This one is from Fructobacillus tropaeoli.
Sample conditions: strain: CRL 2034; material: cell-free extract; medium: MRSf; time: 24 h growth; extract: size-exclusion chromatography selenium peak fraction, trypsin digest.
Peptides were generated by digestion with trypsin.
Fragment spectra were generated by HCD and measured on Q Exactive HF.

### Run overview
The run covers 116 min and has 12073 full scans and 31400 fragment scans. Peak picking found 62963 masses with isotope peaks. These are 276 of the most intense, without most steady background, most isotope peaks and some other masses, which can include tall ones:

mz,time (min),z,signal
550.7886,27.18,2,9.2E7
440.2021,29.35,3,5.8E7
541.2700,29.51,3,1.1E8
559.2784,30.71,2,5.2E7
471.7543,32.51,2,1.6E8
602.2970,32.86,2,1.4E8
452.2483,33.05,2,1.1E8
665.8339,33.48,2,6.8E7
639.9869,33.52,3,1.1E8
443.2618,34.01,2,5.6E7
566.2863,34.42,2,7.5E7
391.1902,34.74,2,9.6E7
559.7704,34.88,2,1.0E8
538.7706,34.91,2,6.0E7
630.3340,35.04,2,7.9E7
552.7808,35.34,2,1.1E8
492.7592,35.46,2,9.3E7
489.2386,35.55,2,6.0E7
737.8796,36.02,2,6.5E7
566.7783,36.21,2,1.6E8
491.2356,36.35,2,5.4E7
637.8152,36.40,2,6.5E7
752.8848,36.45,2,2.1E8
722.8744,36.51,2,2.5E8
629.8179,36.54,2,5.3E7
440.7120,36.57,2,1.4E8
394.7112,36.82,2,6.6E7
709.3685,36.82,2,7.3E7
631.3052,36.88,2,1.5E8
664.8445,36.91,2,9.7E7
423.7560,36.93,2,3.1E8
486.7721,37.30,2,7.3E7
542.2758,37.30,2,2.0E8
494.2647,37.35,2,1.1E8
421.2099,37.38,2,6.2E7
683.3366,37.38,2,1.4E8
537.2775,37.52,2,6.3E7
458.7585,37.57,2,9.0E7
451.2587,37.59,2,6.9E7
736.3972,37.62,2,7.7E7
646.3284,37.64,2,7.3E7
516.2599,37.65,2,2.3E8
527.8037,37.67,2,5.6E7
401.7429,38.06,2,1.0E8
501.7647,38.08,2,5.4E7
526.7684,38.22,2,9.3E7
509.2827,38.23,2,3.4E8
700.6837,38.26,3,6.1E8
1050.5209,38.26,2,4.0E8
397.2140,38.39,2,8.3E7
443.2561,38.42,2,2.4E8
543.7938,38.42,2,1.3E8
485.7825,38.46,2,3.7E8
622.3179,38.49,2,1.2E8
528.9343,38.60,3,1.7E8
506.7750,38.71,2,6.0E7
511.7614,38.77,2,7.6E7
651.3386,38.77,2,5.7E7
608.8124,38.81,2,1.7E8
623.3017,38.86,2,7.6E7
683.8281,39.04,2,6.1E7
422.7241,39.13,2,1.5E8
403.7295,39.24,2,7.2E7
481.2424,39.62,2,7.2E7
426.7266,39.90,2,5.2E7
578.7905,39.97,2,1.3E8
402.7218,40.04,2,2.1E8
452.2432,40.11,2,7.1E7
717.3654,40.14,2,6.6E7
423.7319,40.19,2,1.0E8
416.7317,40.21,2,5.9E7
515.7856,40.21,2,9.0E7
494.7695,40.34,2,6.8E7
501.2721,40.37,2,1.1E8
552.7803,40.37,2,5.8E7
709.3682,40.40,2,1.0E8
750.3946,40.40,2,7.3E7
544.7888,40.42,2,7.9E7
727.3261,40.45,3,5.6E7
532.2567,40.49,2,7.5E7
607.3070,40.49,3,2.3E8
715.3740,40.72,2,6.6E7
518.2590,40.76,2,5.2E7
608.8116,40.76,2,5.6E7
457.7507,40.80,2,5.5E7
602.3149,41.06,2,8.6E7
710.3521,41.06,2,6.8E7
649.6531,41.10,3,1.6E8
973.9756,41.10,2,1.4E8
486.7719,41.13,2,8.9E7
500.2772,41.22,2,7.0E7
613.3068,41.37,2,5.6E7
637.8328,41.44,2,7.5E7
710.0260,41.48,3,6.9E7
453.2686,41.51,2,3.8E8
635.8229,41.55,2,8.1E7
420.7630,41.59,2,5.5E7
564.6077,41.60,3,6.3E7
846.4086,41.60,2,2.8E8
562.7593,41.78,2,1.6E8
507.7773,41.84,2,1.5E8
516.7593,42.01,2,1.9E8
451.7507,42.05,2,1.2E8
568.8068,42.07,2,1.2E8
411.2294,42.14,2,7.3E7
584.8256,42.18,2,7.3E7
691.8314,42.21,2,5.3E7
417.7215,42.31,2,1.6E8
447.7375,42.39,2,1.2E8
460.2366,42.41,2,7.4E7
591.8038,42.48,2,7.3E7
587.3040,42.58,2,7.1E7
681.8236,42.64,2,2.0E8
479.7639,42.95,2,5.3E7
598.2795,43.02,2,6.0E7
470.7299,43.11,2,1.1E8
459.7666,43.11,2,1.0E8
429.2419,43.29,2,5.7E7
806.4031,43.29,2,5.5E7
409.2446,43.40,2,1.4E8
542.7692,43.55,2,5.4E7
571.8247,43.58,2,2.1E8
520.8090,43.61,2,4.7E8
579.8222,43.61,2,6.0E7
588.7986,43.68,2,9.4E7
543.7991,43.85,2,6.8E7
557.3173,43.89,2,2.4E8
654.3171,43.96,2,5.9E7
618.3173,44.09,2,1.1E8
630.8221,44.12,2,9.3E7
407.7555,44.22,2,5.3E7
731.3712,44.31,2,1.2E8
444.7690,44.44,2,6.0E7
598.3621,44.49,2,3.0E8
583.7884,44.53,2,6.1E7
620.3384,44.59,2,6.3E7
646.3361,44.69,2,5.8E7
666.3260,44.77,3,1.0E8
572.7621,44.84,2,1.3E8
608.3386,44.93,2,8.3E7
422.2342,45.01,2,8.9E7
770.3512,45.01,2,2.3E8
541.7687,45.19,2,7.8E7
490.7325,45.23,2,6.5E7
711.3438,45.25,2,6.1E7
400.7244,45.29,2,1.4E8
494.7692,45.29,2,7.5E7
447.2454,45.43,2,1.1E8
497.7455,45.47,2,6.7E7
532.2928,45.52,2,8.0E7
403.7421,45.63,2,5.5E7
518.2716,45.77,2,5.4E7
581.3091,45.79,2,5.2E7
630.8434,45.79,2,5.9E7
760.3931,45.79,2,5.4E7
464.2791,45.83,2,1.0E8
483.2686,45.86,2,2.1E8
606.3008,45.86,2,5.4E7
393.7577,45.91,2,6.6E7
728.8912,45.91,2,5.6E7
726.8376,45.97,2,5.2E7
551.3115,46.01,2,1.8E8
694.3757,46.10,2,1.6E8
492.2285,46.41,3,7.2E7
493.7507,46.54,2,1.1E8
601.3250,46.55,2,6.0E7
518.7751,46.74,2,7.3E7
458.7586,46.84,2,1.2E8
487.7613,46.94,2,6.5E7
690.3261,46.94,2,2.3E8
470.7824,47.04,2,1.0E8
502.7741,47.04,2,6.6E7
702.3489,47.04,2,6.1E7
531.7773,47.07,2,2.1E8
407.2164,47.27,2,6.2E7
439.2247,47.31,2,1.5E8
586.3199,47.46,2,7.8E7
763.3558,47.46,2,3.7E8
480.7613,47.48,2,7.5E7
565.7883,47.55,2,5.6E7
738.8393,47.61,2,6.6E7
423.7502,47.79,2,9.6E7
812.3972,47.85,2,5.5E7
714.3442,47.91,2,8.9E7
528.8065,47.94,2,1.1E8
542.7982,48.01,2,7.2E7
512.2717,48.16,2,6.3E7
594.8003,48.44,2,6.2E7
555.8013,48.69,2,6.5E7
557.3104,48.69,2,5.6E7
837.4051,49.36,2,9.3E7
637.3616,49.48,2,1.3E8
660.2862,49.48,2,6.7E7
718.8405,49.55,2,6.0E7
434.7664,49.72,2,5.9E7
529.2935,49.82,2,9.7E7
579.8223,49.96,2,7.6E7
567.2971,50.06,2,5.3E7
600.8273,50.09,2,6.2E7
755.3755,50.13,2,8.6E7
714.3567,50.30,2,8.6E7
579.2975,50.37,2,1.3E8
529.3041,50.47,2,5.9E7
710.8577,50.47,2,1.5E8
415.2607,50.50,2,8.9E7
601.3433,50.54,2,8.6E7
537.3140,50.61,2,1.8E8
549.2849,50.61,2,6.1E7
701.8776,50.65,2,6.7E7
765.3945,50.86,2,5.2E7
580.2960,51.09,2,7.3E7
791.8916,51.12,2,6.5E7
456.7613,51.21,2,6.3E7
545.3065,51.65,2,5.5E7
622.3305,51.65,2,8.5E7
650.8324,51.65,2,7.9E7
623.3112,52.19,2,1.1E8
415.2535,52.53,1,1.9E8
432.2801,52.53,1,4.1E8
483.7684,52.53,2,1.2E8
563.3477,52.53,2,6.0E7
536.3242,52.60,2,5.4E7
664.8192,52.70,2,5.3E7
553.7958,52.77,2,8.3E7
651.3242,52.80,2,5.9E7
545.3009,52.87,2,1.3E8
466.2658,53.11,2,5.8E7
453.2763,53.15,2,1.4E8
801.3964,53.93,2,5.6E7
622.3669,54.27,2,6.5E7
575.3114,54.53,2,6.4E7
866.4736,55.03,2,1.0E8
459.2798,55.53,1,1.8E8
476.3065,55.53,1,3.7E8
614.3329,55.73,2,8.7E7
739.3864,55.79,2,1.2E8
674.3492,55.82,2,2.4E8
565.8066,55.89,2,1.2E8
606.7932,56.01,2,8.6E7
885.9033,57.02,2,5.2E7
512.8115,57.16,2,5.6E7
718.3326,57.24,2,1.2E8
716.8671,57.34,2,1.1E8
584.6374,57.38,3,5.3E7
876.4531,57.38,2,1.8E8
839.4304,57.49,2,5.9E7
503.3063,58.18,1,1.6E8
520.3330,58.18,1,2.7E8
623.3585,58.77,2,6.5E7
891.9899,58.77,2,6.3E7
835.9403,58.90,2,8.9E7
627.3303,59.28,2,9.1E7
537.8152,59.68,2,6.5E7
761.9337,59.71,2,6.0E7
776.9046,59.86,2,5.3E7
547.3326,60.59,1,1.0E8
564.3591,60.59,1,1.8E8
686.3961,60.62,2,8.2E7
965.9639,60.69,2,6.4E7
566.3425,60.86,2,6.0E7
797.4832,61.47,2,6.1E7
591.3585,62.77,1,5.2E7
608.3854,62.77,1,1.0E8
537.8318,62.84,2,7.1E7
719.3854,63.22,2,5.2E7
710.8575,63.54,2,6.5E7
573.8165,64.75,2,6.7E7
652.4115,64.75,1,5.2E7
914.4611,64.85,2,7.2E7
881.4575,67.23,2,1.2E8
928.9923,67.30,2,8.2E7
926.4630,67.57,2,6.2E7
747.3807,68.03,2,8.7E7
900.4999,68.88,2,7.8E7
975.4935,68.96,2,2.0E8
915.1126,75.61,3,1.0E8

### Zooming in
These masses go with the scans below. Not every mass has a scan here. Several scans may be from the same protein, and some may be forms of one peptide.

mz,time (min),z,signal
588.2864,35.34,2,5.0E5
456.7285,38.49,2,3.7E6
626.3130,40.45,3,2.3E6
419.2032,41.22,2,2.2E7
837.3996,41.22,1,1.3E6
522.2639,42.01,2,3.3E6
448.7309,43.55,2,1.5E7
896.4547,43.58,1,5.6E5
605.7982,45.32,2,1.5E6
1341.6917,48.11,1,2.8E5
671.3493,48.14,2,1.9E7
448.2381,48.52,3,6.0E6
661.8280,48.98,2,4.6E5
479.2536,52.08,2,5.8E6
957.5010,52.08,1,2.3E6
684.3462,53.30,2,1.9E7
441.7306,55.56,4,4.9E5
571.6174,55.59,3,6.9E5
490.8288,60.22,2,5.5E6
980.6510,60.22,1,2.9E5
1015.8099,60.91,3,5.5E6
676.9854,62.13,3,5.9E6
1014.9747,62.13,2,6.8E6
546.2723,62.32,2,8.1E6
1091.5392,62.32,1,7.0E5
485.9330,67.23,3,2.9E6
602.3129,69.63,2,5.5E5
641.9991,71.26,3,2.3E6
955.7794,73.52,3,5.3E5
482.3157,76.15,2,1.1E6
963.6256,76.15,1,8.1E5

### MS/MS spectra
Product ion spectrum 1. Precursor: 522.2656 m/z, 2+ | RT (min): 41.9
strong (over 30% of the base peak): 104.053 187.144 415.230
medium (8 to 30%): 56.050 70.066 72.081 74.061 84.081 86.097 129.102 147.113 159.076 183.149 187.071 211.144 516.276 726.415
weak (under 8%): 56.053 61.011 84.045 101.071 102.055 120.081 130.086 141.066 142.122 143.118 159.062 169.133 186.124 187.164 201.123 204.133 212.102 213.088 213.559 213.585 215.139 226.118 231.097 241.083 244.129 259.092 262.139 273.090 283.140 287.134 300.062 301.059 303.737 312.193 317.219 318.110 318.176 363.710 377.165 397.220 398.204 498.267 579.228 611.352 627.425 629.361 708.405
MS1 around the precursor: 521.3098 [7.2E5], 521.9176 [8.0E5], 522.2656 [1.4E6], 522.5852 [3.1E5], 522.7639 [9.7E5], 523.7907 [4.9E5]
Peak assignments: 147.113 (y1 +K); 204.133 (y2 +G); 318.176 (y3 +N); 415.230 (y4 +P); 516.276 (y5 +T); 629.361 (y6 +L); 726.415 (y7 +P); 363.710 (y7(2+)); 187.071 (b2 +DA); 318.110 (b3 +M); 129.102 (y1-18); 130.086 (y1-17); 186.124 (y2-18); 397.220 (y4-18); 398.204 (y4-17); 498.267 (y5-18); 611.352 (y6-18); 708.405 (y7-18); 159.076 (a2); 183.149 (int PL-28); 187.144 (int LT-28); 211.144 (int PL); 212.102 (int PN); 215.139 (int LT); 312.193 (int PLT); 70.066 (immonium P); 74.061 (immonium T); 84.081 (immonium K-17); 86.097 (immonium L/I); 104.053 (immonium M)
Peptide call: DAMPLTPNGK
Confidence: 0.99
Could also be: none close
Source protein: D-alanine--D-alanyl carrier protein ligase (dltA, A0ABN9YRP7)

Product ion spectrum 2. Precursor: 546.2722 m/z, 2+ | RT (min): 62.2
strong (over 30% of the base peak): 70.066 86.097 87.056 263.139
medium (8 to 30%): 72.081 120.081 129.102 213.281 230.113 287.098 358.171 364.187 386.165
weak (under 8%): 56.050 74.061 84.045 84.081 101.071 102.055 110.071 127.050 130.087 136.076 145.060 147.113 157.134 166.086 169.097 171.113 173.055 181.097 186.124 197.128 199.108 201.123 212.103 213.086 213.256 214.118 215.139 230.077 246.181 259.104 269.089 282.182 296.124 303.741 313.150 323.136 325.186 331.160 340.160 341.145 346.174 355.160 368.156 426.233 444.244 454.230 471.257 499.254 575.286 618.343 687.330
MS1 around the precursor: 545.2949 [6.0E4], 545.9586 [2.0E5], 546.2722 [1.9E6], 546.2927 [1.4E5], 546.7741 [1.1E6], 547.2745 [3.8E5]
Peak assignments: 166.086 (y1 +F); 263.139 (y2 +P); 364.187 (y3 +T); 173.055 (b2 +GD); 287.098 (b3 +N); 386.165 (b4 +V); 499.254 (b5 +L); 346.174 (y3-18); 575.286 (y5-18); 269.089 (b3-18); 368.156 (b4-18); 145.060 (a2); 259.104 (a3); 358.171 (a4); 471.257 (a5); 171.113 (int TP-28); 181.097 (int TP-18); 186.124 (int NV-28); 197.128 (int LT-18); 199.108 (int TP); 212.103 (int TQ-18); 214.118 (int NV); 215.139 (int LT); 230.077 (int DN); 230.113 (int TQ); 313.150 (int TQT-18); 331.160 (int TQT); 444.244 (int LTQT); 70.066 (immonium P); 72.081 (immonium V); 74.061 (immonium T); 84.045 (immonium Q-17); 86.097 (immonium L/I); 87.056 (immonium N); 101.071 (immonium Q); 120.081 (immonium F)
Peptide call: GDNVLTQTPF
Confidence: 0.99
Could also be: none close
Source protein: D-alanine--D-alanyl carrier protein ligase (dltA, A0ABN9YRP7)

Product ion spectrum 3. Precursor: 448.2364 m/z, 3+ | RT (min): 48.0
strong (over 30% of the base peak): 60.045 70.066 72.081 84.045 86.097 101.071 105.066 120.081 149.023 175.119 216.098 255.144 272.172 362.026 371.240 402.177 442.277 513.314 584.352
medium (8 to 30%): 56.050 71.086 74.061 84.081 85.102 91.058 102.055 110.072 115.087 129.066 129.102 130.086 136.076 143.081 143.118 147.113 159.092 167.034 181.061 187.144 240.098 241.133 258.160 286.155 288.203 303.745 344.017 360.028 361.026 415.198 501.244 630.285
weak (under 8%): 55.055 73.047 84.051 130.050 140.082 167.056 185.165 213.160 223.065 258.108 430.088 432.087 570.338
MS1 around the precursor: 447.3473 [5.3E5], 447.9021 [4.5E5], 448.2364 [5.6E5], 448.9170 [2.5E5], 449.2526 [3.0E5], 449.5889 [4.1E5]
Peak assignments: 175.119 (y1 +R); 272.172 (y2 +P); 371.240 (y3 +V); 442.277 (y4 +A); 513.314 (y5 +A); 584.352 (y6 +A); 216.098 (b2 +SQ); 402.177 (b3 +W); 501.244 (b4 +V); 630.285 (b5 +E); 255.144 (y2-17); 60.045 (a1); 115.087 (int AA-28); 143.081 (int AA); 240.098 (int EQ-18); 258.108 (int EQ); 258.160 (int WV-28); 286.155 (int WV); 415.198 (int WVE); 70.066 (immonium P); 72.081 (immonium V); 84.045 (immonium E-18); 101.071 (immonium Q); 102.055 (immonium E); 159.092 (immonium W)
Peptide call: SQWVEQAAAVPR via the M+1 peak
Confidence: 0.99
Could also be: none close
Source protein: D-alanine--D-alanyl carrier protein ligase (dltA, A0ABN9YRP7)

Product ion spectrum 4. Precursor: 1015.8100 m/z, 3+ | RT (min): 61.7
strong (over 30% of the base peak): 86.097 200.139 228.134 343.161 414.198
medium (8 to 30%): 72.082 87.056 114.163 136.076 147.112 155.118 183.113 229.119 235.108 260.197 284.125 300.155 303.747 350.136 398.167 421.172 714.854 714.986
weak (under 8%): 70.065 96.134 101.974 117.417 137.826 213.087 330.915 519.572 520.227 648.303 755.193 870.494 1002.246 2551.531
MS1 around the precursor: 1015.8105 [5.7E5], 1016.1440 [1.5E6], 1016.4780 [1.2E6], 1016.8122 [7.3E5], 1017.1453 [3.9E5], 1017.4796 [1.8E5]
Peak assignments: 147.112 (y1 +K); 260.197 (y2 +L); 228.134 (b2 +NI); 343.161 (b3 +D); 414.198 (b4 +A); 648.303 (b6 +YA); 87.056 (a1); 200.139 (a2); 213.087 (int PD); 229.119 (int ID); 235.108 (int AY); 284.125 (int PDA); 300.155 (int IDA); 350.136 (int DAY); 398.167 (int NPDA); 421.172 (int DAYA); 70.065 (immonium P); 72.082 (immonium V); 86.097 (immonium L/I); 136.076 (immonium Y)
Peptide call: NIDAYAVENPDAVAYDGLGHTYTYGDLK
Confidence: 0.60
Could also be: none close
Source protein: D-alanine--D-alanyl carrier protein ligase (dltA, A0ABN9YRP7), if the peptide is right

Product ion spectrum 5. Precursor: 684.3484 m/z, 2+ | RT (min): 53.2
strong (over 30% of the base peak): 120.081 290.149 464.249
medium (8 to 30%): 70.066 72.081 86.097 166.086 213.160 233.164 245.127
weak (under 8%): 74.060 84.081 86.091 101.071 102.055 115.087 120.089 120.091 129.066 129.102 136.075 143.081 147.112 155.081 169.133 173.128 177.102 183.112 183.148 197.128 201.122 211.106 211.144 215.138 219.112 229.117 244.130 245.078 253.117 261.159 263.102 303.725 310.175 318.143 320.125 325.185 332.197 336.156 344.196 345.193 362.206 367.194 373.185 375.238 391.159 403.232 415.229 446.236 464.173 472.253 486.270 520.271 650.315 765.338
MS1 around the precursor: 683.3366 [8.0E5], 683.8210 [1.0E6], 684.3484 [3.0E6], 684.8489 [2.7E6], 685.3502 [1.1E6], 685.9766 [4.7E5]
Peak assignments: 147.112 (y1 +K); 310.175 (y2 +Y); 367.194 (y3 +G); 464.249 (y4 +P); 650.315 (y6 +GQ[Deamidated]); 765.338 (y7 +D); 143.081 (b2 +AA); 290.149 (b3 +F); 403.232 (b4 +L); 129.102 (y1-18); 446.236 (y4-18); 486.270 (b5-18); 115.087 (a2); 375.238 (a4); 155.081 (int PG); 173.128 (int TV-28); 183.112 (int TV-18); 197.128 (int LT-18); 201.122 (int TV); 215.138 (int LT); 219.112 (int AF); 233.164 (int FL-28); 261.159 (int FL); 318.143 (int PGY); 332.197 (int AFL); 344.196 (int FLT-18); 362.206 (int FLT); 70.066 (immonium P); 72.081 (immonium V); 74.060 (immonium T); 84.081 (immonium K-17); 86.097 (immonium L/I); 120.081 (immonium F); 136.075 (immonium Y)
Peptide call: AAFLTVDGQ[Deamidated]PGYK
Confidence: 0.90
Could also be: none close
Source protein: D-alanine--D-alanyl carrier protein ligase (dltA, A0ABN9YRP7)

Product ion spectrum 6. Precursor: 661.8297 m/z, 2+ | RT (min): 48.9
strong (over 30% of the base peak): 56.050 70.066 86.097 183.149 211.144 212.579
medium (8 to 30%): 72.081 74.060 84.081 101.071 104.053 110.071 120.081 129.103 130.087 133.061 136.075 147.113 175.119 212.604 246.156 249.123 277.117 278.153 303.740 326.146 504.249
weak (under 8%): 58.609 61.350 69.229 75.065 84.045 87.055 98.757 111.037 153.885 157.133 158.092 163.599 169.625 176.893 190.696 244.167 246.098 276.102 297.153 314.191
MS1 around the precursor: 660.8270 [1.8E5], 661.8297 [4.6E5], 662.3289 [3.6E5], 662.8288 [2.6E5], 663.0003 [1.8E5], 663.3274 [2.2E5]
Peak assignments: 147.113 (y1 +K); 278.153 (y2 +M); 504.249 (y4 +PE); 211.144 (b2 +LP); 129.103 (y1-18); 130.087 (y1-17); 183.149 (a2); 276.102 (int M[Oxidation]Q); 70.066 (immonium P); 84.045 (immonium E-18); 84.081 (immonium K-17); 86.097 (immonium L/I); 101.071 (immonium Q); 104.053 (immonium M); 136.075 (immonium Y)
Peptide call: LPIGYM[Oxidation]QPEMK
Confidence: 0.40
Could also be: none close
Source protein: D-alanine--D-alanyl carrier protein ligase (dltA, A0ABN9YRP7), if the peptide is right

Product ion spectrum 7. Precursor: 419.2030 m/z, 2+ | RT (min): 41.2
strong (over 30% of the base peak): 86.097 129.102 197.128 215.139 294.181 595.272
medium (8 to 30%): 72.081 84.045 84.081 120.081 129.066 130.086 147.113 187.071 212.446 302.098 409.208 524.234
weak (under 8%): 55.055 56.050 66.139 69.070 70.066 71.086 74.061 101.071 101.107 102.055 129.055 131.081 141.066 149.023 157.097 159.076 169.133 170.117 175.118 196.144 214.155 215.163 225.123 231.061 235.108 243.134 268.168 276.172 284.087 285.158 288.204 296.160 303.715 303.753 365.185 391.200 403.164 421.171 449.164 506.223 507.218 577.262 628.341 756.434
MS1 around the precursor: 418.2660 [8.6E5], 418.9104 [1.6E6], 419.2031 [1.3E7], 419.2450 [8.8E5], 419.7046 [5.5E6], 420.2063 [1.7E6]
Peak assignments: 147.113 (y1 +K); 294.181 (y2 +F); 409.208 (y3 +D); 524.234 (y4 +D); 595.272 (y5 +A); 243.134 (b2 +EI); 129.102 (y1-18); 130.086 (y1-17); 276.172 (y2-18); 391.200 (y3-18); 506.223 (y4-18); 577.262 (y5-18); 225.123 (b2-18); 296.160 (b3-18); 102.055 (a1); 215.139 (a2); 159.076 (int AD-28); 187.071 (int AD); 231.061 (int DD); 302.098 (int ADD); 449.164 (int ADDF); 84.045 (immonium E-18); 84.081 (immonium K-17); 86.097 (immonium L/I); 101.107 (immonium K); 120.081 (immonium F)
Peptide call: EIADDFK
Confidence: 0.99
Could also be: none close
Source protein: D-alanine--D-alanyl carrier protein ligase (dltA, A0ABN9YRP7)

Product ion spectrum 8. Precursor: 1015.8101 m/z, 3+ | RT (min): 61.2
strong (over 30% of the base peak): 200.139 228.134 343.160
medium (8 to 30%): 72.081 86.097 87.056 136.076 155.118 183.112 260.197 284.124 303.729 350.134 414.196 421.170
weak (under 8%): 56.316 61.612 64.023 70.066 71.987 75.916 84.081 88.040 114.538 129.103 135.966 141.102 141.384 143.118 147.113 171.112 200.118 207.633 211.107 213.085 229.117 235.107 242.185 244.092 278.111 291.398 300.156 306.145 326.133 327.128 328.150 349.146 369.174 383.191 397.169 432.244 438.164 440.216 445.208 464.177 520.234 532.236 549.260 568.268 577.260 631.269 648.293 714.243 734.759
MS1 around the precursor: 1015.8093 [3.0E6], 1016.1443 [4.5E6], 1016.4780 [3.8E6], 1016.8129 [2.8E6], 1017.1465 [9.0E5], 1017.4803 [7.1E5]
Peak assignments: 147.113 (y1 +K); 260.197 (y2 +L); 432.244 (y4 +GD); 549.260 (y9(2+)); 228.134 (b2 +NI); 343.160 (b3 +D); 414.196 (b4 +A); 577.260 (b5 +Y); 648.293 (b6 +A); 129.103 (y1-18); 242.185 (y2-18); 211.107 (b2-17); 326.133 (b3-17); 397.169 (b4-17); 631.269 (b6-17); 87.056 (a1); 200.139 (a2); 143.118 (int AV-28); 171.112 (int AV); 213.085 (int PD); 229.117 (int ID); 235.107 (int AY); 244.092 (int EN); 284.124 (int PDA); 300.156 (int IDA); 306.145 (int AYA); 327.128 (int NPD); 350.134 (int DAY); 383.191 (int PDAV); 421.170 (int DAYA); 440.216 (int VENP); 70.066 (immonium P); 72.081 (immonium V); 84.081 (immonium K-17); 86.097 (immonium L/I); 88.040 (immonium D); 136.076 (immonium Y)
Peptide call: NIDAYAVENPDAVAYDGLGHTYTYGDLK
Confidence: 0.90
Could also be: none close
Source protein: D-alanine--D-alanyl carrier protein ligase (dltA, A0ABN9YRP7)

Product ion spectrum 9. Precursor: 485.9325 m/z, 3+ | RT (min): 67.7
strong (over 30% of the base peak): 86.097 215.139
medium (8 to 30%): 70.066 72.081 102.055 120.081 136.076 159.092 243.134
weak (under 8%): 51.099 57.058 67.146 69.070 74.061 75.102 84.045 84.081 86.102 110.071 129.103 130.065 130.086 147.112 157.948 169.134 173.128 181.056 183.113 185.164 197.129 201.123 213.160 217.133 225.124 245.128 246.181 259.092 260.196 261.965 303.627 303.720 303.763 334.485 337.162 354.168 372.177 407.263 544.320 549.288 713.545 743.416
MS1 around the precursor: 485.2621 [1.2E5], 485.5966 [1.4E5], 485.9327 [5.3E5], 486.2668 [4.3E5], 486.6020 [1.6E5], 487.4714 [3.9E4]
Peak assignments: 147.112 (y1 +K); 74.061 (y1(2+)); 260.196 (y2 +L); 407.263 (y3 +F); 544.320 (y4 +H); 743.416 (y6 +AQ); 243.134 (b2 +IE); 129.103 (y1-18); 130.086 (y1-17); 225.124 (b2-18); 215.139 (a2); 259.092 (int EE); 337.162 (int AQH); 372.177 (int ELE); 72.081 (immonium V); 84.045 (immonium E-18); 84.081 (immonium K-17); 86.097 (immonium L/I); 102.055 (immonium E); 110.071 (immonium H); 120.081 (immonium F)
Peptide call: IELEEVAQHFLK
Confidence: 0.99
Could also be: none close
Source protein: D-alanine--D-alanyl carrier protein ligase (dltA, A0ABN9YRP7)

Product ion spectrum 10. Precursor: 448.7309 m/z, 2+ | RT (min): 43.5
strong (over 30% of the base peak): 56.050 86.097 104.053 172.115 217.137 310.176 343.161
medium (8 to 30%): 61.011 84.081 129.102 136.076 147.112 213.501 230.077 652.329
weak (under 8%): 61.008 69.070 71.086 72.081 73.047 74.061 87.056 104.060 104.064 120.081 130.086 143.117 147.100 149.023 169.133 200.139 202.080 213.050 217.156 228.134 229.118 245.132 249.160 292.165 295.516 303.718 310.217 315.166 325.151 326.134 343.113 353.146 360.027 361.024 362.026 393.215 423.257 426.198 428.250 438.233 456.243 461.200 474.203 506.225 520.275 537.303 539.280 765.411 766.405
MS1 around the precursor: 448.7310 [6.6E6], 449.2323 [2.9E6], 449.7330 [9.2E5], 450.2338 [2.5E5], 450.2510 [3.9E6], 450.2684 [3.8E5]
Peak assignments: 147.112 (y1 +K); 310.176 (y2 +Y); 423.257 (y3 +I); 537.303 (y4 +N); 652.329 (y5 +D); 765.411 (y6 +I); 245.132 (b2 +MI); 474.203 (b4 +DN); 129.102 (y1-18); 130.086 (y1-17); 292.165 (y2-18); 520.275 (y4-17); 217.137 (a2); 200.139 (int NI-28); 202.080 (int DN-28); 228.134 (int NI); 229.118 (int ID); 230.077 (int DN); 343.161 (int IDN); 456.243 (int IDNI); 506.225 (int DNIY); 84.081 (immonium K-17); 86.097 (immonium L/I); 87.056 (immonium N); 104.053 (immonium M); 136.076 (immonium Y)
Peptide call: MIDNIYK
Confidence: 0.99
Could also be: none close
Source protein: D-alanine--D-alanyl carrier protein ligase (dltA, A0ABN9YRP7)

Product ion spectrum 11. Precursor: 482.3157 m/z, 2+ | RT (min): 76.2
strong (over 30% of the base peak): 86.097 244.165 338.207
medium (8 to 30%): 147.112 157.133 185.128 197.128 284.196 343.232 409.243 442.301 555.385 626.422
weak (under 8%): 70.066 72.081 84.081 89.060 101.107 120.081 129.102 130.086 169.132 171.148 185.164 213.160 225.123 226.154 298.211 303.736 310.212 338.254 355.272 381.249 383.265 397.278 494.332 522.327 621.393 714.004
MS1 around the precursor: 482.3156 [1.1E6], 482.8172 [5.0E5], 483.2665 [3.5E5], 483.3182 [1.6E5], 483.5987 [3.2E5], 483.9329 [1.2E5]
Peak assignments: 147.112 (y1 +K); 244.165 (y2 +P); 343.232 (y3 +V); 442.301 (y4 +V); 555.385 (y5 +I); 626.422 (y6 +A); 225.123 (b2 +[Gln->pyro-Glu]-QL); 338.207 (b3 +L); 409.243 (b4 +A); 522.327 (b5 +I); 621.393 (b6 +V); 129.102 (y1-18); 130.086 (y1-17); 226.154 (y2-18); 197.128 (a2); 310.212 (a3); 381.249 (a4); 494.332 (a5); 157.133 (int LA-28); 185.128 (int LA); 185.164 (int IV-28); 213.160 (int IV); 284.196 (int AIV); 298.211 (int LLA); 383.265 (int AIVV); 397.278 (int LAIV); 70.066 (immonium P); 72.081 (immonium V); 84.081 (immonium K-17); 86.097 (immonium L/I); 101.107 (immonium K)
Peptide call: [Gln->pyro-Glu]-QLLAIVVPK
Confidence: 0.99
Could also be: none close
Source protein: D-alanine--D-alanyl carrier protein ligase (dltA, A0ABN9YRP7)

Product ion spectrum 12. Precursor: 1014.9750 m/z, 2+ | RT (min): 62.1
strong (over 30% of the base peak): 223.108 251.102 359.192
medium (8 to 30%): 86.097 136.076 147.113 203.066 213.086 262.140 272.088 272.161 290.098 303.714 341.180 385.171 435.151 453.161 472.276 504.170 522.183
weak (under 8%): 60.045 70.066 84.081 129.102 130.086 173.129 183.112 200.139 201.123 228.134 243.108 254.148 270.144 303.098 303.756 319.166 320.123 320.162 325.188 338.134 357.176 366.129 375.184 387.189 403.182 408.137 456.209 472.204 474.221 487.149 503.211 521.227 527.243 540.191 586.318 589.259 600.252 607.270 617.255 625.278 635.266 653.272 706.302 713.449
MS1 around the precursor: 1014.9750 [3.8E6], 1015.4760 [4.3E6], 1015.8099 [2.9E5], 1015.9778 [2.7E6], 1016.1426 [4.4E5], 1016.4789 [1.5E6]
Peak assignments: 147.113 (y1 +K); 262.140 (y2 +D); 359.192 (y3 +P); 472.276 (y4 +L); 586.318 (y5 +N); 251.102 (b2 +SY); 338.134 (b3 +S); 453.161 (b4 +D); 540.191 (b5 +S); 653.272 (b6 +L); 129.102 (y1-18); 130.086 (y1-17); 341.180 (y3-18); 320.123 (b3-18); 435.151 (b4-18); 522.183 (b5-18); 635.266 (b6-18); 706.302 (b7-18); 60.045 (a1); 223.108 (a2); 625.278 (a6); 173.129 (int SL-28); 183.112 (int SL-18); 200.139 (int NL-28); 201.123 (int SL); 203.066 (int SD); 213.086 (int PD); 228.134 (int NL); 243.108 (int QN); 254.148 (int SLA-18); 272.088 (int SDS-18); 272.161 (int SLA); 290.098 (int SDS); 325.188 (int NLP); 366.129 (int YSD); 387.189 (int DSLA); 403.182 (int SDSL); 521.227 (int YLDE); 70.066 (immonium P); 84.081 (immonium K-17); 86.097 (immonium L/I); 136.076 (immonium Y)
Peptide call: SYSDSLAAYLDEQNLPDK
Confidence: 0.99
Could also be: none close
Source protein: D-alanine--D-alanyl carrier protein ligase (dltA, A0ABN9YRP7)

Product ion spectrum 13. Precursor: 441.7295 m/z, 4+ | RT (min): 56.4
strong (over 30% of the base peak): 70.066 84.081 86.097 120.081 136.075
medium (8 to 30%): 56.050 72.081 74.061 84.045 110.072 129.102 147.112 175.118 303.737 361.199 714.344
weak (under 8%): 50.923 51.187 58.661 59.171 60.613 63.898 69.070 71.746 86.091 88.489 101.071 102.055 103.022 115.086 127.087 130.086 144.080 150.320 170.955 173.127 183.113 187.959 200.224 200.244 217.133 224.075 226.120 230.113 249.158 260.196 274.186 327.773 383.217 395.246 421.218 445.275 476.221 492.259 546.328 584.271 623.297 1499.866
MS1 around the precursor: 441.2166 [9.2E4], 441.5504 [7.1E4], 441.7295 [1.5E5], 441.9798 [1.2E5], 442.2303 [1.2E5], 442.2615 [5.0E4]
Peak assignments: 147.112 (y1 +K); 74.061 (y1(2+)); 260.196 (y2 +I); 445.275 (y4 +NA); 546.328 (y5 +T); 129.102 (y1-18); 130.086 (y1-17); 226.120 (b2-17); 421.218 (b7-18(2+)); 70.066 (immonium P); 84.045 (immonium E-18); 84.081 (immonium K-17); 86.097 (immonium L/I); 102.055 (immonium E); 120.081 (immonium F)
Peptide call: KNDFEKPMDLTNAIK
Confidence: 0.90
Could also be: none close
Source protein: D-alanine--D-alanyl carrier protein ligase (dltA, A0ABN9YRP7)

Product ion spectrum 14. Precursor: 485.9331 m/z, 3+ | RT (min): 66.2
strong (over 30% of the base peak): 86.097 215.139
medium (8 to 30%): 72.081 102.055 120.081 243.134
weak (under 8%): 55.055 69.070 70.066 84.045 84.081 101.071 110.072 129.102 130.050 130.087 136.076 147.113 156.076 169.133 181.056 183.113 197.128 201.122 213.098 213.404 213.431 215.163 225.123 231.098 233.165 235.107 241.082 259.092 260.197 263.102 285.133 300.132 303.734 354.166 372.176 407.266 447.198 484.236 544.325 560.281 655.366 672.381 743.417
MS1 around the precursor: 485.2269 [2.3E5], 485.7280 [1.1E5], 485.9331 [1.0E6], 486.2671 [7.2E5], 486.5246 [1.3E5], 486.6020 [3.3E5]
The same precursor as scan 9. The peaks in common include scan 9's b2, y1, y2, y3, y4 and y6.
Peak assignments: 147.113 (y1 +K); 260.197 (y2 +L); 407.266 (y3 +F); 544.325 (y4 +H); 672.381 (y5 +Q); 743.417 (y6 +A); 243.134 (b2 +IE); 129.102 (y1-18); 130.087 (y1-17); 655.366 (y5-17); 225.123 (b2-18); 215.139 (a2); 231.098 (int EE-28); 241.082 (int EE-18); 259.092 (int EE); 285.133 (int HF); 354.166 (int ELE-18); 372.176 (int ELE); 72.081 (immonium V); 84.045 (immonium E-18); 84.081 (immonium K-17); 86.097 (immonium L/I); 101.071 (immonium Q); 102.055 (immonium E); 110.072 (immonium H); 120.081 (immonium F)
Peptide call: IELEEVAQHFLK
Confidence: 0.98
Could also be: none close
Source protein: D-alanine--D-alanyl carrier protein ligase (dltA, A0ABN9YRP7)

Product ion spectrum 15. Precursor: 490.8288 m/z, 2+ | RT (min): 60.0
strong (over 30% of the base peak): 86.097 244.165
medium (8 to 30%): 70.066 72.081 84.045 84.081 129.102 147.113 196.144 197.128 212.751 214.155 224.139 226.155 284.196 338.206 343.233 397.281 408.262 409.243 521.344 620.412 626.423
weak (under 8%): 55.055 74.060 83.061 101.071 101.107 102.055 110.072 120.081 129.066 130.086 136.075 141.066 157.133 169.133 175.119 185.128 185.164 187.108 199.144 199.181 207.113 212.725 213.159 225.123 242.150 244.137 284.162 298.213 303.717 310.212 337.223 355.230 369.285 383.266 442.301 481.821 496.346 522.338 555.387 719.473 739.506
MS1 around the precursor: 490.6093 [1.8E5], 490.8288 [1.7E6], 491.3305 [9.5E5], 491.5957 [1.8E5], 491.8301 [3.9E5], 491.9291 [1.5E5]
Relative to scan 11, the neutral mass is about 17.03 Da heavier. Shared peaks include that scan's y1, y2, y3, y4, y5 and y6. Moved by the same mass: scan 11's b2 to 242.150, b3 to 355.230.
Peak assignments: 147.113 (y1 +K); 244.165 (y2 +P); 343.233 (y3 +V); 442.301 (y4 +V); 555.387 (y5 +I); 626.423 (y6 +A); 739.506 (y7 +L); 242.150 (b2 +QL); 355.230 (b3 +L); 129.102 (y1-18); 130.086 (y1-17); 226.155 (y2-18); 224.139 (b2-18); 225.123 (b2-17); 337.223 (b3-18); 338.206 (b3-17); 408.262 (b4-18); 409.243 (b4-17); 521.344 (b5-18); 620.412 (b6-18); 719.473 (b7-18); 101.071 (a1); 214.155 (a2); 481.821 (p-18(2+)); 157.133 (int LA-28); 169.133 (int VP-28); 185.128 (int LA); 185.164 (int IV-28); 197.128 (int VP); 199.144 (int VV); 213.159 (int IV); 284.196 (int AIV); 298.213 (int LLA); 383.266 (int AIVV); 397.281 (int LAIV); 70.066 (immonium P); 72.081 (immonium V); 84.045 (immonium Q-17); 84.081 (immonium K-17); 86.097 (immonium L/I); 101.107 (immonium K)
Peptide call: QLLAIVVPK
Confidence: 0.99
Could also be: none close
Source protein: D-alanine--D-alanyl carrier protein ligase (dltA, A0ABN9YRP7)

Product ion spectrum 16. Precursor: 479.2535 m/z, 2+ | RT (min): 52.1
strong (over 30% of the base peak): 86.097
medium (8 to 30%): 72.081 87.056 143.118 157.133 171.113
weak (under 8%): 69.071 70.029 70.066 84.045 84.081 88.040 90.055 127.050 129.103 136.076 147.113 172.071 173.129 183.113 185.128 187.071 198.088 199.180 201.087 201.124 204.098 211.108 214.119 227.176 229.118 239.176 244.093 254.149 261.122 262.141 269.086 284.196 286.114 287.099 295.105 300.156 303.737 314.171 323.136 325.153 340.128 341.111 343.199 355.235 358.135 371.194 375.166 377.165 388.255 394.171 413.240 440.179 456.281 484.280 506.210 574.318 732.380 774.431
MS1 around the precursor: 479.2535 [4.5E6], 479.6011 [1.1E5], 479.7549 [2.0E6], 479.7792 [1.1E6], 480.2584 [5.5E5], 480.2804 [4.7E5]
Peak assignments: 90.055 (y1 +A); 204.098 (y2 +N); 261.122 (y3 +G); 375.166 (y4 +N); 171.113 (b2 +GL); 284.196 (b3 +I); 355.235 (b4 +A); 484.280 (b5 +E); 187.071 (y2-17); 244.093 (y3-17); 358.135 (y4-17); 143.118 (a2); 456.281 (a5); 157.133 (int IA-28); 172.071 (int NG); 185.128 (int IA); 199.180 (int LI-28); 201.087 (int AE); 201.124 (int EV-28); 211.108 (int EV-18); 214.119 (int VN); 227.176 (int LI); 229.118 (int EV); 286.114 (int NGN); 300.156 (int AEV); 314.171 (int IAE); 413.240 (int IAEV); 72.081 (immonium V); 84.045 (immonium E-18); 86.097 (immonium L/I); 87.056 (immonium N)
Peptide call: GLIAEVNGNA
Confidence: 0.99
Could also be: none close
Source protein: D-alanine--D-alanyl carrier protein ligase (dltA, A0ABN9YRP7)

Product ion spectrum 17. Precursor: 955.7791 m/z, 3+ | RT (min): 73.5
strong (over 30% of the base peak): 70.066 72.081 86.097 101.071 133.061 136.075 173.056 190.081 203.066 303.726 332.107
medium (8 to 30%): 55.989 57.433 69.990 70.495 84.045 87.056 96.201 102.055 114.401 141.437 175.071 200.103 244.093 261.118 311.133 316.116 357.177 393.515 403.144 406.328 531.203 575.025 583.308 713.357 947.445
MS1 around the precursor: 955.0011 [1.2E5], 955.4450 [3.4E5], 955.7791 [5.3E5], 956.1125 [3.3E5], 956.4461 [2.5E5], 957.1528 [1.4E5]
Peak assignments: 133.061 (y1 +N); 190.081 (y2 +G); 261.118 (y3 +A); 203.066 (b2 +SD); 332.107 (b3 +E); 403.144 (b4 +A); 531.203 (b5 +Q); 173.056 (y2-17); 244.093 (y3-17); 175.071 (a2); 200.103 (int AQ); 316.116 (int DEA); 357.177 (int QID); 583.308 (int PSVAID); 70.066 (immonium P); 72.081 (immonium V); 84.045 (immonium E-18); 86.097 (immonium L/I); 87.056 (immonium N); 101.071 (immonium Q); 102.055 (immonium E)
Peptide call: SDEAQIDPSVAIDEVVDAAHGQLDQAGN via the M+1 peak
Confidence: 0.90
Could also be: none close
Source protein: Contains S4 and FtsJ domains (YqxC) (FTRO_0030450, A0A3F3GYK8)

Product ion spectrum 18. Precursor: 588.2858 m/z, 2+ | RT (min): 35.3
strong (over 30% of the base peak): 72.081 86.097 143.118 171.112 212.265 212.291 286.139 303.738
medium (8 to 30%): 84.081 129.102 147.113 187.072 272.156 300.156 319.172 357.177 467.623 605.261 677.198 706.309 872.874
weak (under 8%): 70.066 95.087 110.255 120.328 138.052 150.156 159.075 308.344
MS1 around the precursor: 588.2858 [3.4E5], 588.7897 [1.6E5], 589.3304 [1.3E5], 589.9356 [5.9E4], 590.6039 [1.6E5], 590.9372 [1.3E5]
Peak assignments: 319.172 (y3 +SGR); 605.261 (y6 +GND); 706.309 (y7 +T); 171.112 (b2 +AV); 286.139 (b3 +D); 357.177 (b4 +A); 143.118 (a2); 159.075 (int TG); 187.072 (int DA); 300.156 (int DAL); 72.081 (immonium V); 86.097 (immonium L/I)
Peptide call: AVDALTGNDSGR
Confidence: 0.99
Could also be: none close
Source protein: Phosphoribosylformylglycinamidine synthase subunit PurQ (purQ, A0A3F3HGX5)

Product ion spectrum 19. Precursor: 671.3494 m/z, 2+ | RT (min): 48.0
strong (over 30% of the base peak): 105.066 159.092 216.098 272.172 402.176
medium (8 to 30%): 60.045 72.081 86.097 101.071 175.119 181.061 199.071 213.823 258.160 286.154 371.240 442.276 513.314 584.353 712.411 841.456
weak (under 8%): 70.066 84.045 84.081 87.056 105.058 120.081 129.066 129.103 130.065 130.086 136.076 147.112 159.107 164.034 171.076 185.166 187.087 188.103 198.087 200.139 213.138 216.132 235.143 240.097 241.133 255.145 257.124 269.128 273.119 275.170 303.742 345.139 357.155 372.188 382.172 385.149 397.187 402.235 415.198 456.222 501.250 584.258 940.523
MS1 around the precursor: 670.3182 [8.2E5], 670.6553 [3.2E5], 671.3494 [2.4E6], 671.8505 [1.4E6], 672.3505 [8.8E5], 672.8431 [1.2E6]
Peak assignments: 175.119 (y1 +R); 272.172 (y2 +P); 371.240 (y3 +V); 442.276 (y4 +A); 513.314 (y5 +A); 584.353 (y6 +A); 712.411 (y7 +Q); 841.456 (y8 +E); 940.523 (y9 +V); 216.098 (b2 +SQ); 402.176 (b3 +W); 501.250 (b4 +V); 255.145 (y2-17); 198.087 (b2-18); 199.071 (b2-17); 385.149 (b3-17); 60.045 (a1); 188.103 (a2); 258.160 (int WV-28); 286.154 (int WV); 397.187 (int WVE-18); 415.198 (int WVE); 70.066 (immonium P); 72.081 (immonium V); 84.045 (immonium E-18); 101.071 (immonium Q); 159.092 (immonium W)
Peptide call: SQWVEQAAAVPR
Confidence: 0.99
Could also be: none close
Source protein: D-alanine--D-alanyl carrier protein ligase (dltA, A0ABN9YRP7)

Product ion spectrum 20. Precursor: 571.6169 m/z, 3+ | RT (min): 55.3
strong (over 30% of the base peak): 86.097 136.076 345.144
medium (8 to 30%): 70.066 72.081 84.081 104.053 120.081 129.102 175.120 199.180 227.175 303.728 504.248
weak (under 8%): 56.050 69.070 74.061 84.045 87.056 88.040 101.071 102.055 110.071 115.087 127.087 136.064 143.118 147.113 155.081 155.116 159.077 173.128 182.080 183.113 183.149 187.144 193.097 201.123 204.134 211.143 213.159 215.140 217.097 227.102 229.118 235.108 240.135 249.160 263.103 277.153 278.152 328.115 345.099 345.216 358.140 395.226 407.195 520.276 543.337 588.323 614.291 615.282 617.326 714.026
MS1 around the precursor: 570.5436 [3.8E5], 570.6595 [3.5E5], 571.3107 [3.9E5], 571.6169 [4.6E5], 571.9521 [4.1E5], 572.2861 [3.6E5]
Peak assignments: 147.113 (y1 +K); 74.061 (y1(2+)); 278.152 (y2 +M); 504.248 (y4 +PE); 407.195 (b3 +YDK); 520.276 (b4 +L); 617.326 (b5 +P); 129.102 (y1-18); 614.291 (y5-18); 615.282 (y5-17); 183.149 (int LP-28); 211.143 (int LP); 227.102 (int PE); 358.140 (int PEM); 70.066 (immonium P); 84.045 (immonium E-18); 84.081 (immonium K-17); 86.097 (immonium L/I); 88.040 (immonium D); 101.071 (immonium Q); 102.055 (immonium E); 104.053 (immonium M); 136.076 (immonium Y)
Peptide call: YDKLPIGYMQPEMK
Confidence: 0.90
Could also be: none close
Source protein: D-alanine--D-alanyl carrier protein ligase (dltA, A0ABN9YRP7)

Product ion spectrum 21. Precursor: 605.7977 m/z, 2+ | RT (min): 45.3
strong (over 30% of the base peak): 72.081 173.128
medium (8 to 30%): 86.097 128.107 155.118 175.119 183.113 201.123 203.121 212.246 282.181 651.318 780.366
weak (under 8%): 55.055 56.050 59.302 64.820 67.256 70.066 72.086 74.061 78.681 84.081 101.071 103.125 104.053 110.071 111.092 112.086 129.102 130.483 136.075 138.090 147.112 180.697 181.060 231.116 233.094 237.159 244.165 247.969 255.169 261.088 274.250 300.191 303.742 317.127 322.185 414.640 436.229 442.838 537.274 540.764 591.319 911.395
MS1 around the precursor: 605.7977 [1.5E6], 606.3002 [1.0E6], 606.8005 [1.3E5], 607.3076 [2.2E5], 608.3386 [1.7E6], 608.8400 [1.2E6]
Peak assignments: 175.119 (y1 +R); 322.185 (y2 +F); 436.229 (y3 +N); 537.274 (y4 +T); 651.318 (y5 +N); 780.366 (y6 +E); 911.395 (y7 +M); 201.123 (b2 +VT); 300.191 (b3 +V); 183.113 (b2-18); 282.181 (b3-18); 173.128 (a2); 203.121 (int VM-28); 231.116 (int VM); 233.094 (int ME-28); 261.088 (int ME); 72.081 (immonium V); 74.061 (immonium T); 104.053 (immonium M); 112.086 (immonium R-17)
Peptide call: VTVMENTNFR
Confidence: 0.99
Could also be: none close
Source protein: Contains S4 and FtsJ domains (YqxC) (FTRO_0030450, A0A3F3GYK8)

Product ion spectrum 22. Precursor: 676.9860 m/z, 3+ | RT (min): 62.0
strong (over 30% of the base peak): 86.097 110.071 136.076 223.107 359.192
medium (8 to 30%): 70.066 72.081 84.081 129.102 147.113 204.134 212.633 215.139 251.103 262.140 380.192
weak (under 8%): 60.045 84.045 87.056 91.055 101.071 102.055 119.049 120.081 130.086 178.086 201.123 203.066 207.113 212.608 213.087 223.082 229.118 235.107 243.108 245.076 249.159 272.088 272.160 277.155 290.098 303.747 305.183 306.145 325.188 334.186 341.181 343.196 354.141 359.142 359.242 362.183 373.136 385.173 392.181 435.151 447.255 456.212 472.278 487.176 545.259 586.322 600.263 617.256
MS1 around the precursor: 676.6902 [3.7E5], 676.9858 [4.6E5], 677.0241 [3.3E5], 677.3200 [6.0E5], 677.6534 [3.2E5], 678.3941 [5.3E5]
Same neutral mass as scan 12, in a different charge state and at about the same time. Shared peaks include scan 12's b2, y1, y2, y3, y4 and y5.
Peak assignments: 147.113 (y1 +K); 262.140 (y2 +D); 359.192 (y3 +P); 472.278 (y4 +L); 586.322 (y5 +N); 251.103 (b2 +SY); 129.102 (y1-18); 130.086 (y1-17); 341.181 (y3-18); 435.151 (b4-18); 60.045 (a1); 223.107 (a2); 201.123 (int SL); 203.066 (int SD); 207.113 (int AY-28); 213.087 (int PD); 229.118 (int LD); 235.107 (int AY); 243.108 (int QN); 245.076 (int DE); 249.159 (int YL-28); 272.088 (int SDS-18); 272.160 (int SLA); 277.155 (int YL); 290.098 (int SDS); 306.145 (int AAY); 325.188 (int NLP); 343.196 (int SLAA); 373.136 (int DEQ); 392.181 (int YLD); 487.176 (int DEQN); 70.066 (immonium P); 84.045 (immonium E-18); 84.081 (immonium K-17); 86.097 (immonium L/I); 87.056 (immonium N); 101.071 (immonium Q); 102.055 (immonium E); 136.076 (immonium Y)
Peptide call: SYSDSLAAYLDEQNLPDK
Confidence: 0.90
Could also be: none close
Source protein: D-alanine--D-alanyl carrier protein ligase (dltA, A0ABN9YRP7)

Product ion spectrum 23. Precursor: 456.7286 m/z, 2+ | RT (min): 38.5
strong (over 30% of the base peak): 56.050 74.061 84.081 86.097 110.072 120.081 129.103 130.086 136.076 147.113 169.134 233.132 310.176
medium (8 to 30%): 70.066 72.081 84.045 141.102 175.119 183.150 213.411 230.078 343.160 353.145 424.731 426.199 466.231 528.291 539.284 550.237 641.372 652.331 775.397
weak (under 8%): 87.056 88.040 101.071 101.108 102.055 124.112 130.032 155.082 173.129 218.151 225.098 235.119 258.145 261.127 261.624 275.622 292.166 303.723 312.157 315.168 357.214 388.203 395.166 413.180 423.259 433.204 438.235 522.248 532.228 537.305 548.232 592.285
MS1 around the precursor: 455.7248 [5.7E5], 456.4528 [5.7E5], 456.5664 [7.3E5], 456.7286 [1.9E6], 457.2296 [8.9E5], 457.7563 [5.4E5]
Relative to scan 10, this peptide measures about 16.00 Da heavier. The peaks in common include that scan's y1, y2, y3, y4 and y5. Shifted by that mass: scan 10's b2 to 261.127.
Peak assignments: 147.113 (y1 +K); 310.176 (y2 +Y); 423.259 (y3 +I); 537.305 (y4 +N); 652.331 (y5 +D); 261.127 (b2 +M[Oxidation]I); 129.103 (y1-18); 130.086 (y1-17); 292.166 (y2-18); 312.157 (b3-64); 426.199 (b4-64); 539.284 (b5-64); 233.132 (a2); 424.731 (p-64(2+)); 343.160 (int IDN); 84.081 (immonium K-17); 86.097 (immonium L/I); 87.056 (immonium N); 88.040 (immonium D); 101.108 (immonium K); 136.076 (immonium Y)
Peptide call: M[Oxidation]IDNIYK
Confidence: 0.99
Could also be: none close
Source protein: D-alanine--D-alanyl carrier protein ligase (dltA, A0ABN9YRP7)

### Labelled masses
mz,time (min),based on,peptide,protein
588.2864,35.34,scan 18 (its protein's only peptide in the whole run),AVDALTGNDSGR,purQ (rests on one peptide)
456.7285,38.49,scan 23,M[Oxidation]IDNIYK,dltA
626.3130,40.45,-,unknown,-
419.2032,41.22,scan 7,EIADDFK,dltA
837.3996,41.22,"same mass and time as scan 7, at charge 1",EIADDFK,dltA
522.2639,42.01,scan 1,DAMPLTPNGK,dltA
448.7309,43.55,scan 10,MIDNIYK,dltA
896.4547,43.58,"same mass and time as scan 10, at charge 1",MIDNIYK,dltA
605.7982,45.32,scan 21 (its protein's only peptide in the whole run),VTVMENTNFR,Contains S4 and FtsJ domains (YqxC) (A0A3F3GYK8) (rests on one peptide)
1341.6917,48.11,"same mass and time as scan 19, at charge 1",SQWVEQAAAVPR,dltA
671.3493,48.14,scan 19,SQWVEQAAAVPR,dltA
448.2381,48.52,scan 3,SQWVEQAAAVPR via the M+1 peak,dltA
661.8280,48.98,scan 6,LPIGYM[Oxidation]QPEMK (only a guess),"dltA, if the peptide is right"
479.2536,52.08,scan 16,GLIAEVNGNA,dltA
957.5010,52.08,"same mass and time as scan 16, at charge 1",GLIAEVNGNA,dltA
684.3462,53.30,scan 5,AAFLTVDGQ[Deamidated]PGYK,dltA
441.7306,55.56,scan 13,KNDFEKPMDLTNAIK,dltA
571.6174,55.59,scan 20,YDKLPIGYMQPEMK,dltA
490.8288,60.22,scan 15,QLLAIVVPK,dltA
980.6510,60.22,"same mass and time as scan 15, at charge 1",QLLAIVVPK,dltA
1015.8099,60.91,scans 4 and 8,NIDAYAVENPDAVAYDGLGHTYTYGDLK,dltA
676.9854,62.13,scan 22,SYSDSLAAYLDEQNLPDK,dltA
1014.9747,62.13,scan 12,SYSDSLAAYLDEQNLPDK,dltA
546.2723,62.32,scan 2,GDNVLTQTPF,dltA
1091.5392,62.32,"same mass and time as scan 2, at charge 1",GDNVLTQTPF,dltA
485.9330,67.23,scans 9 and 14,IELEEVAQHFLK,dltA
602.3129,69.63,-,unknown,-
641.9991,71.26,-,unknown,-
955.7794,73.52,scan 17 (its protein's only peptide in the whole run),SDEAQIDPSVAIDEVVDAAHGQLDQAGN via the M+1 peak,Contains S4 and FtsJ domains (YqxC) (A0A3F3GYK8) (rests on one peptide)
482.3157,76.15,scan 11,[Gln->pyro-Glu]-QLLAIVVPK,dltA
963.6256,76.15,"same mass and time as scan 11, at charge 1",[Gln->pyro-Glu]-QLLAIVVPK,dltA

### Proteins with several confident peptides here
- Scans 1, 2, 3, 5, 7, 8, 9, 10, 11, 12, 13, 14, 15, 16, 19, 20, 22 and 23: 13 peptides of D-alanine--D-alanyl carrier protein ligase (dltA, A0ABN9YRP7). These scans cover residues 1-53, 186-195, 220-226, 317-330, 369-381, 411-434, 443-466, 486-495 and 500-509 of its 509 residues. Scans 4 and 6 may belong here too.
- Scans 17 and 21: 2 peptides of Contains S4 and FtsJ domains (YqxC) (FTRO_0030450, A0A3F3GYK8). These scans cover residues 129-138 and 248-275 of its 275 residues.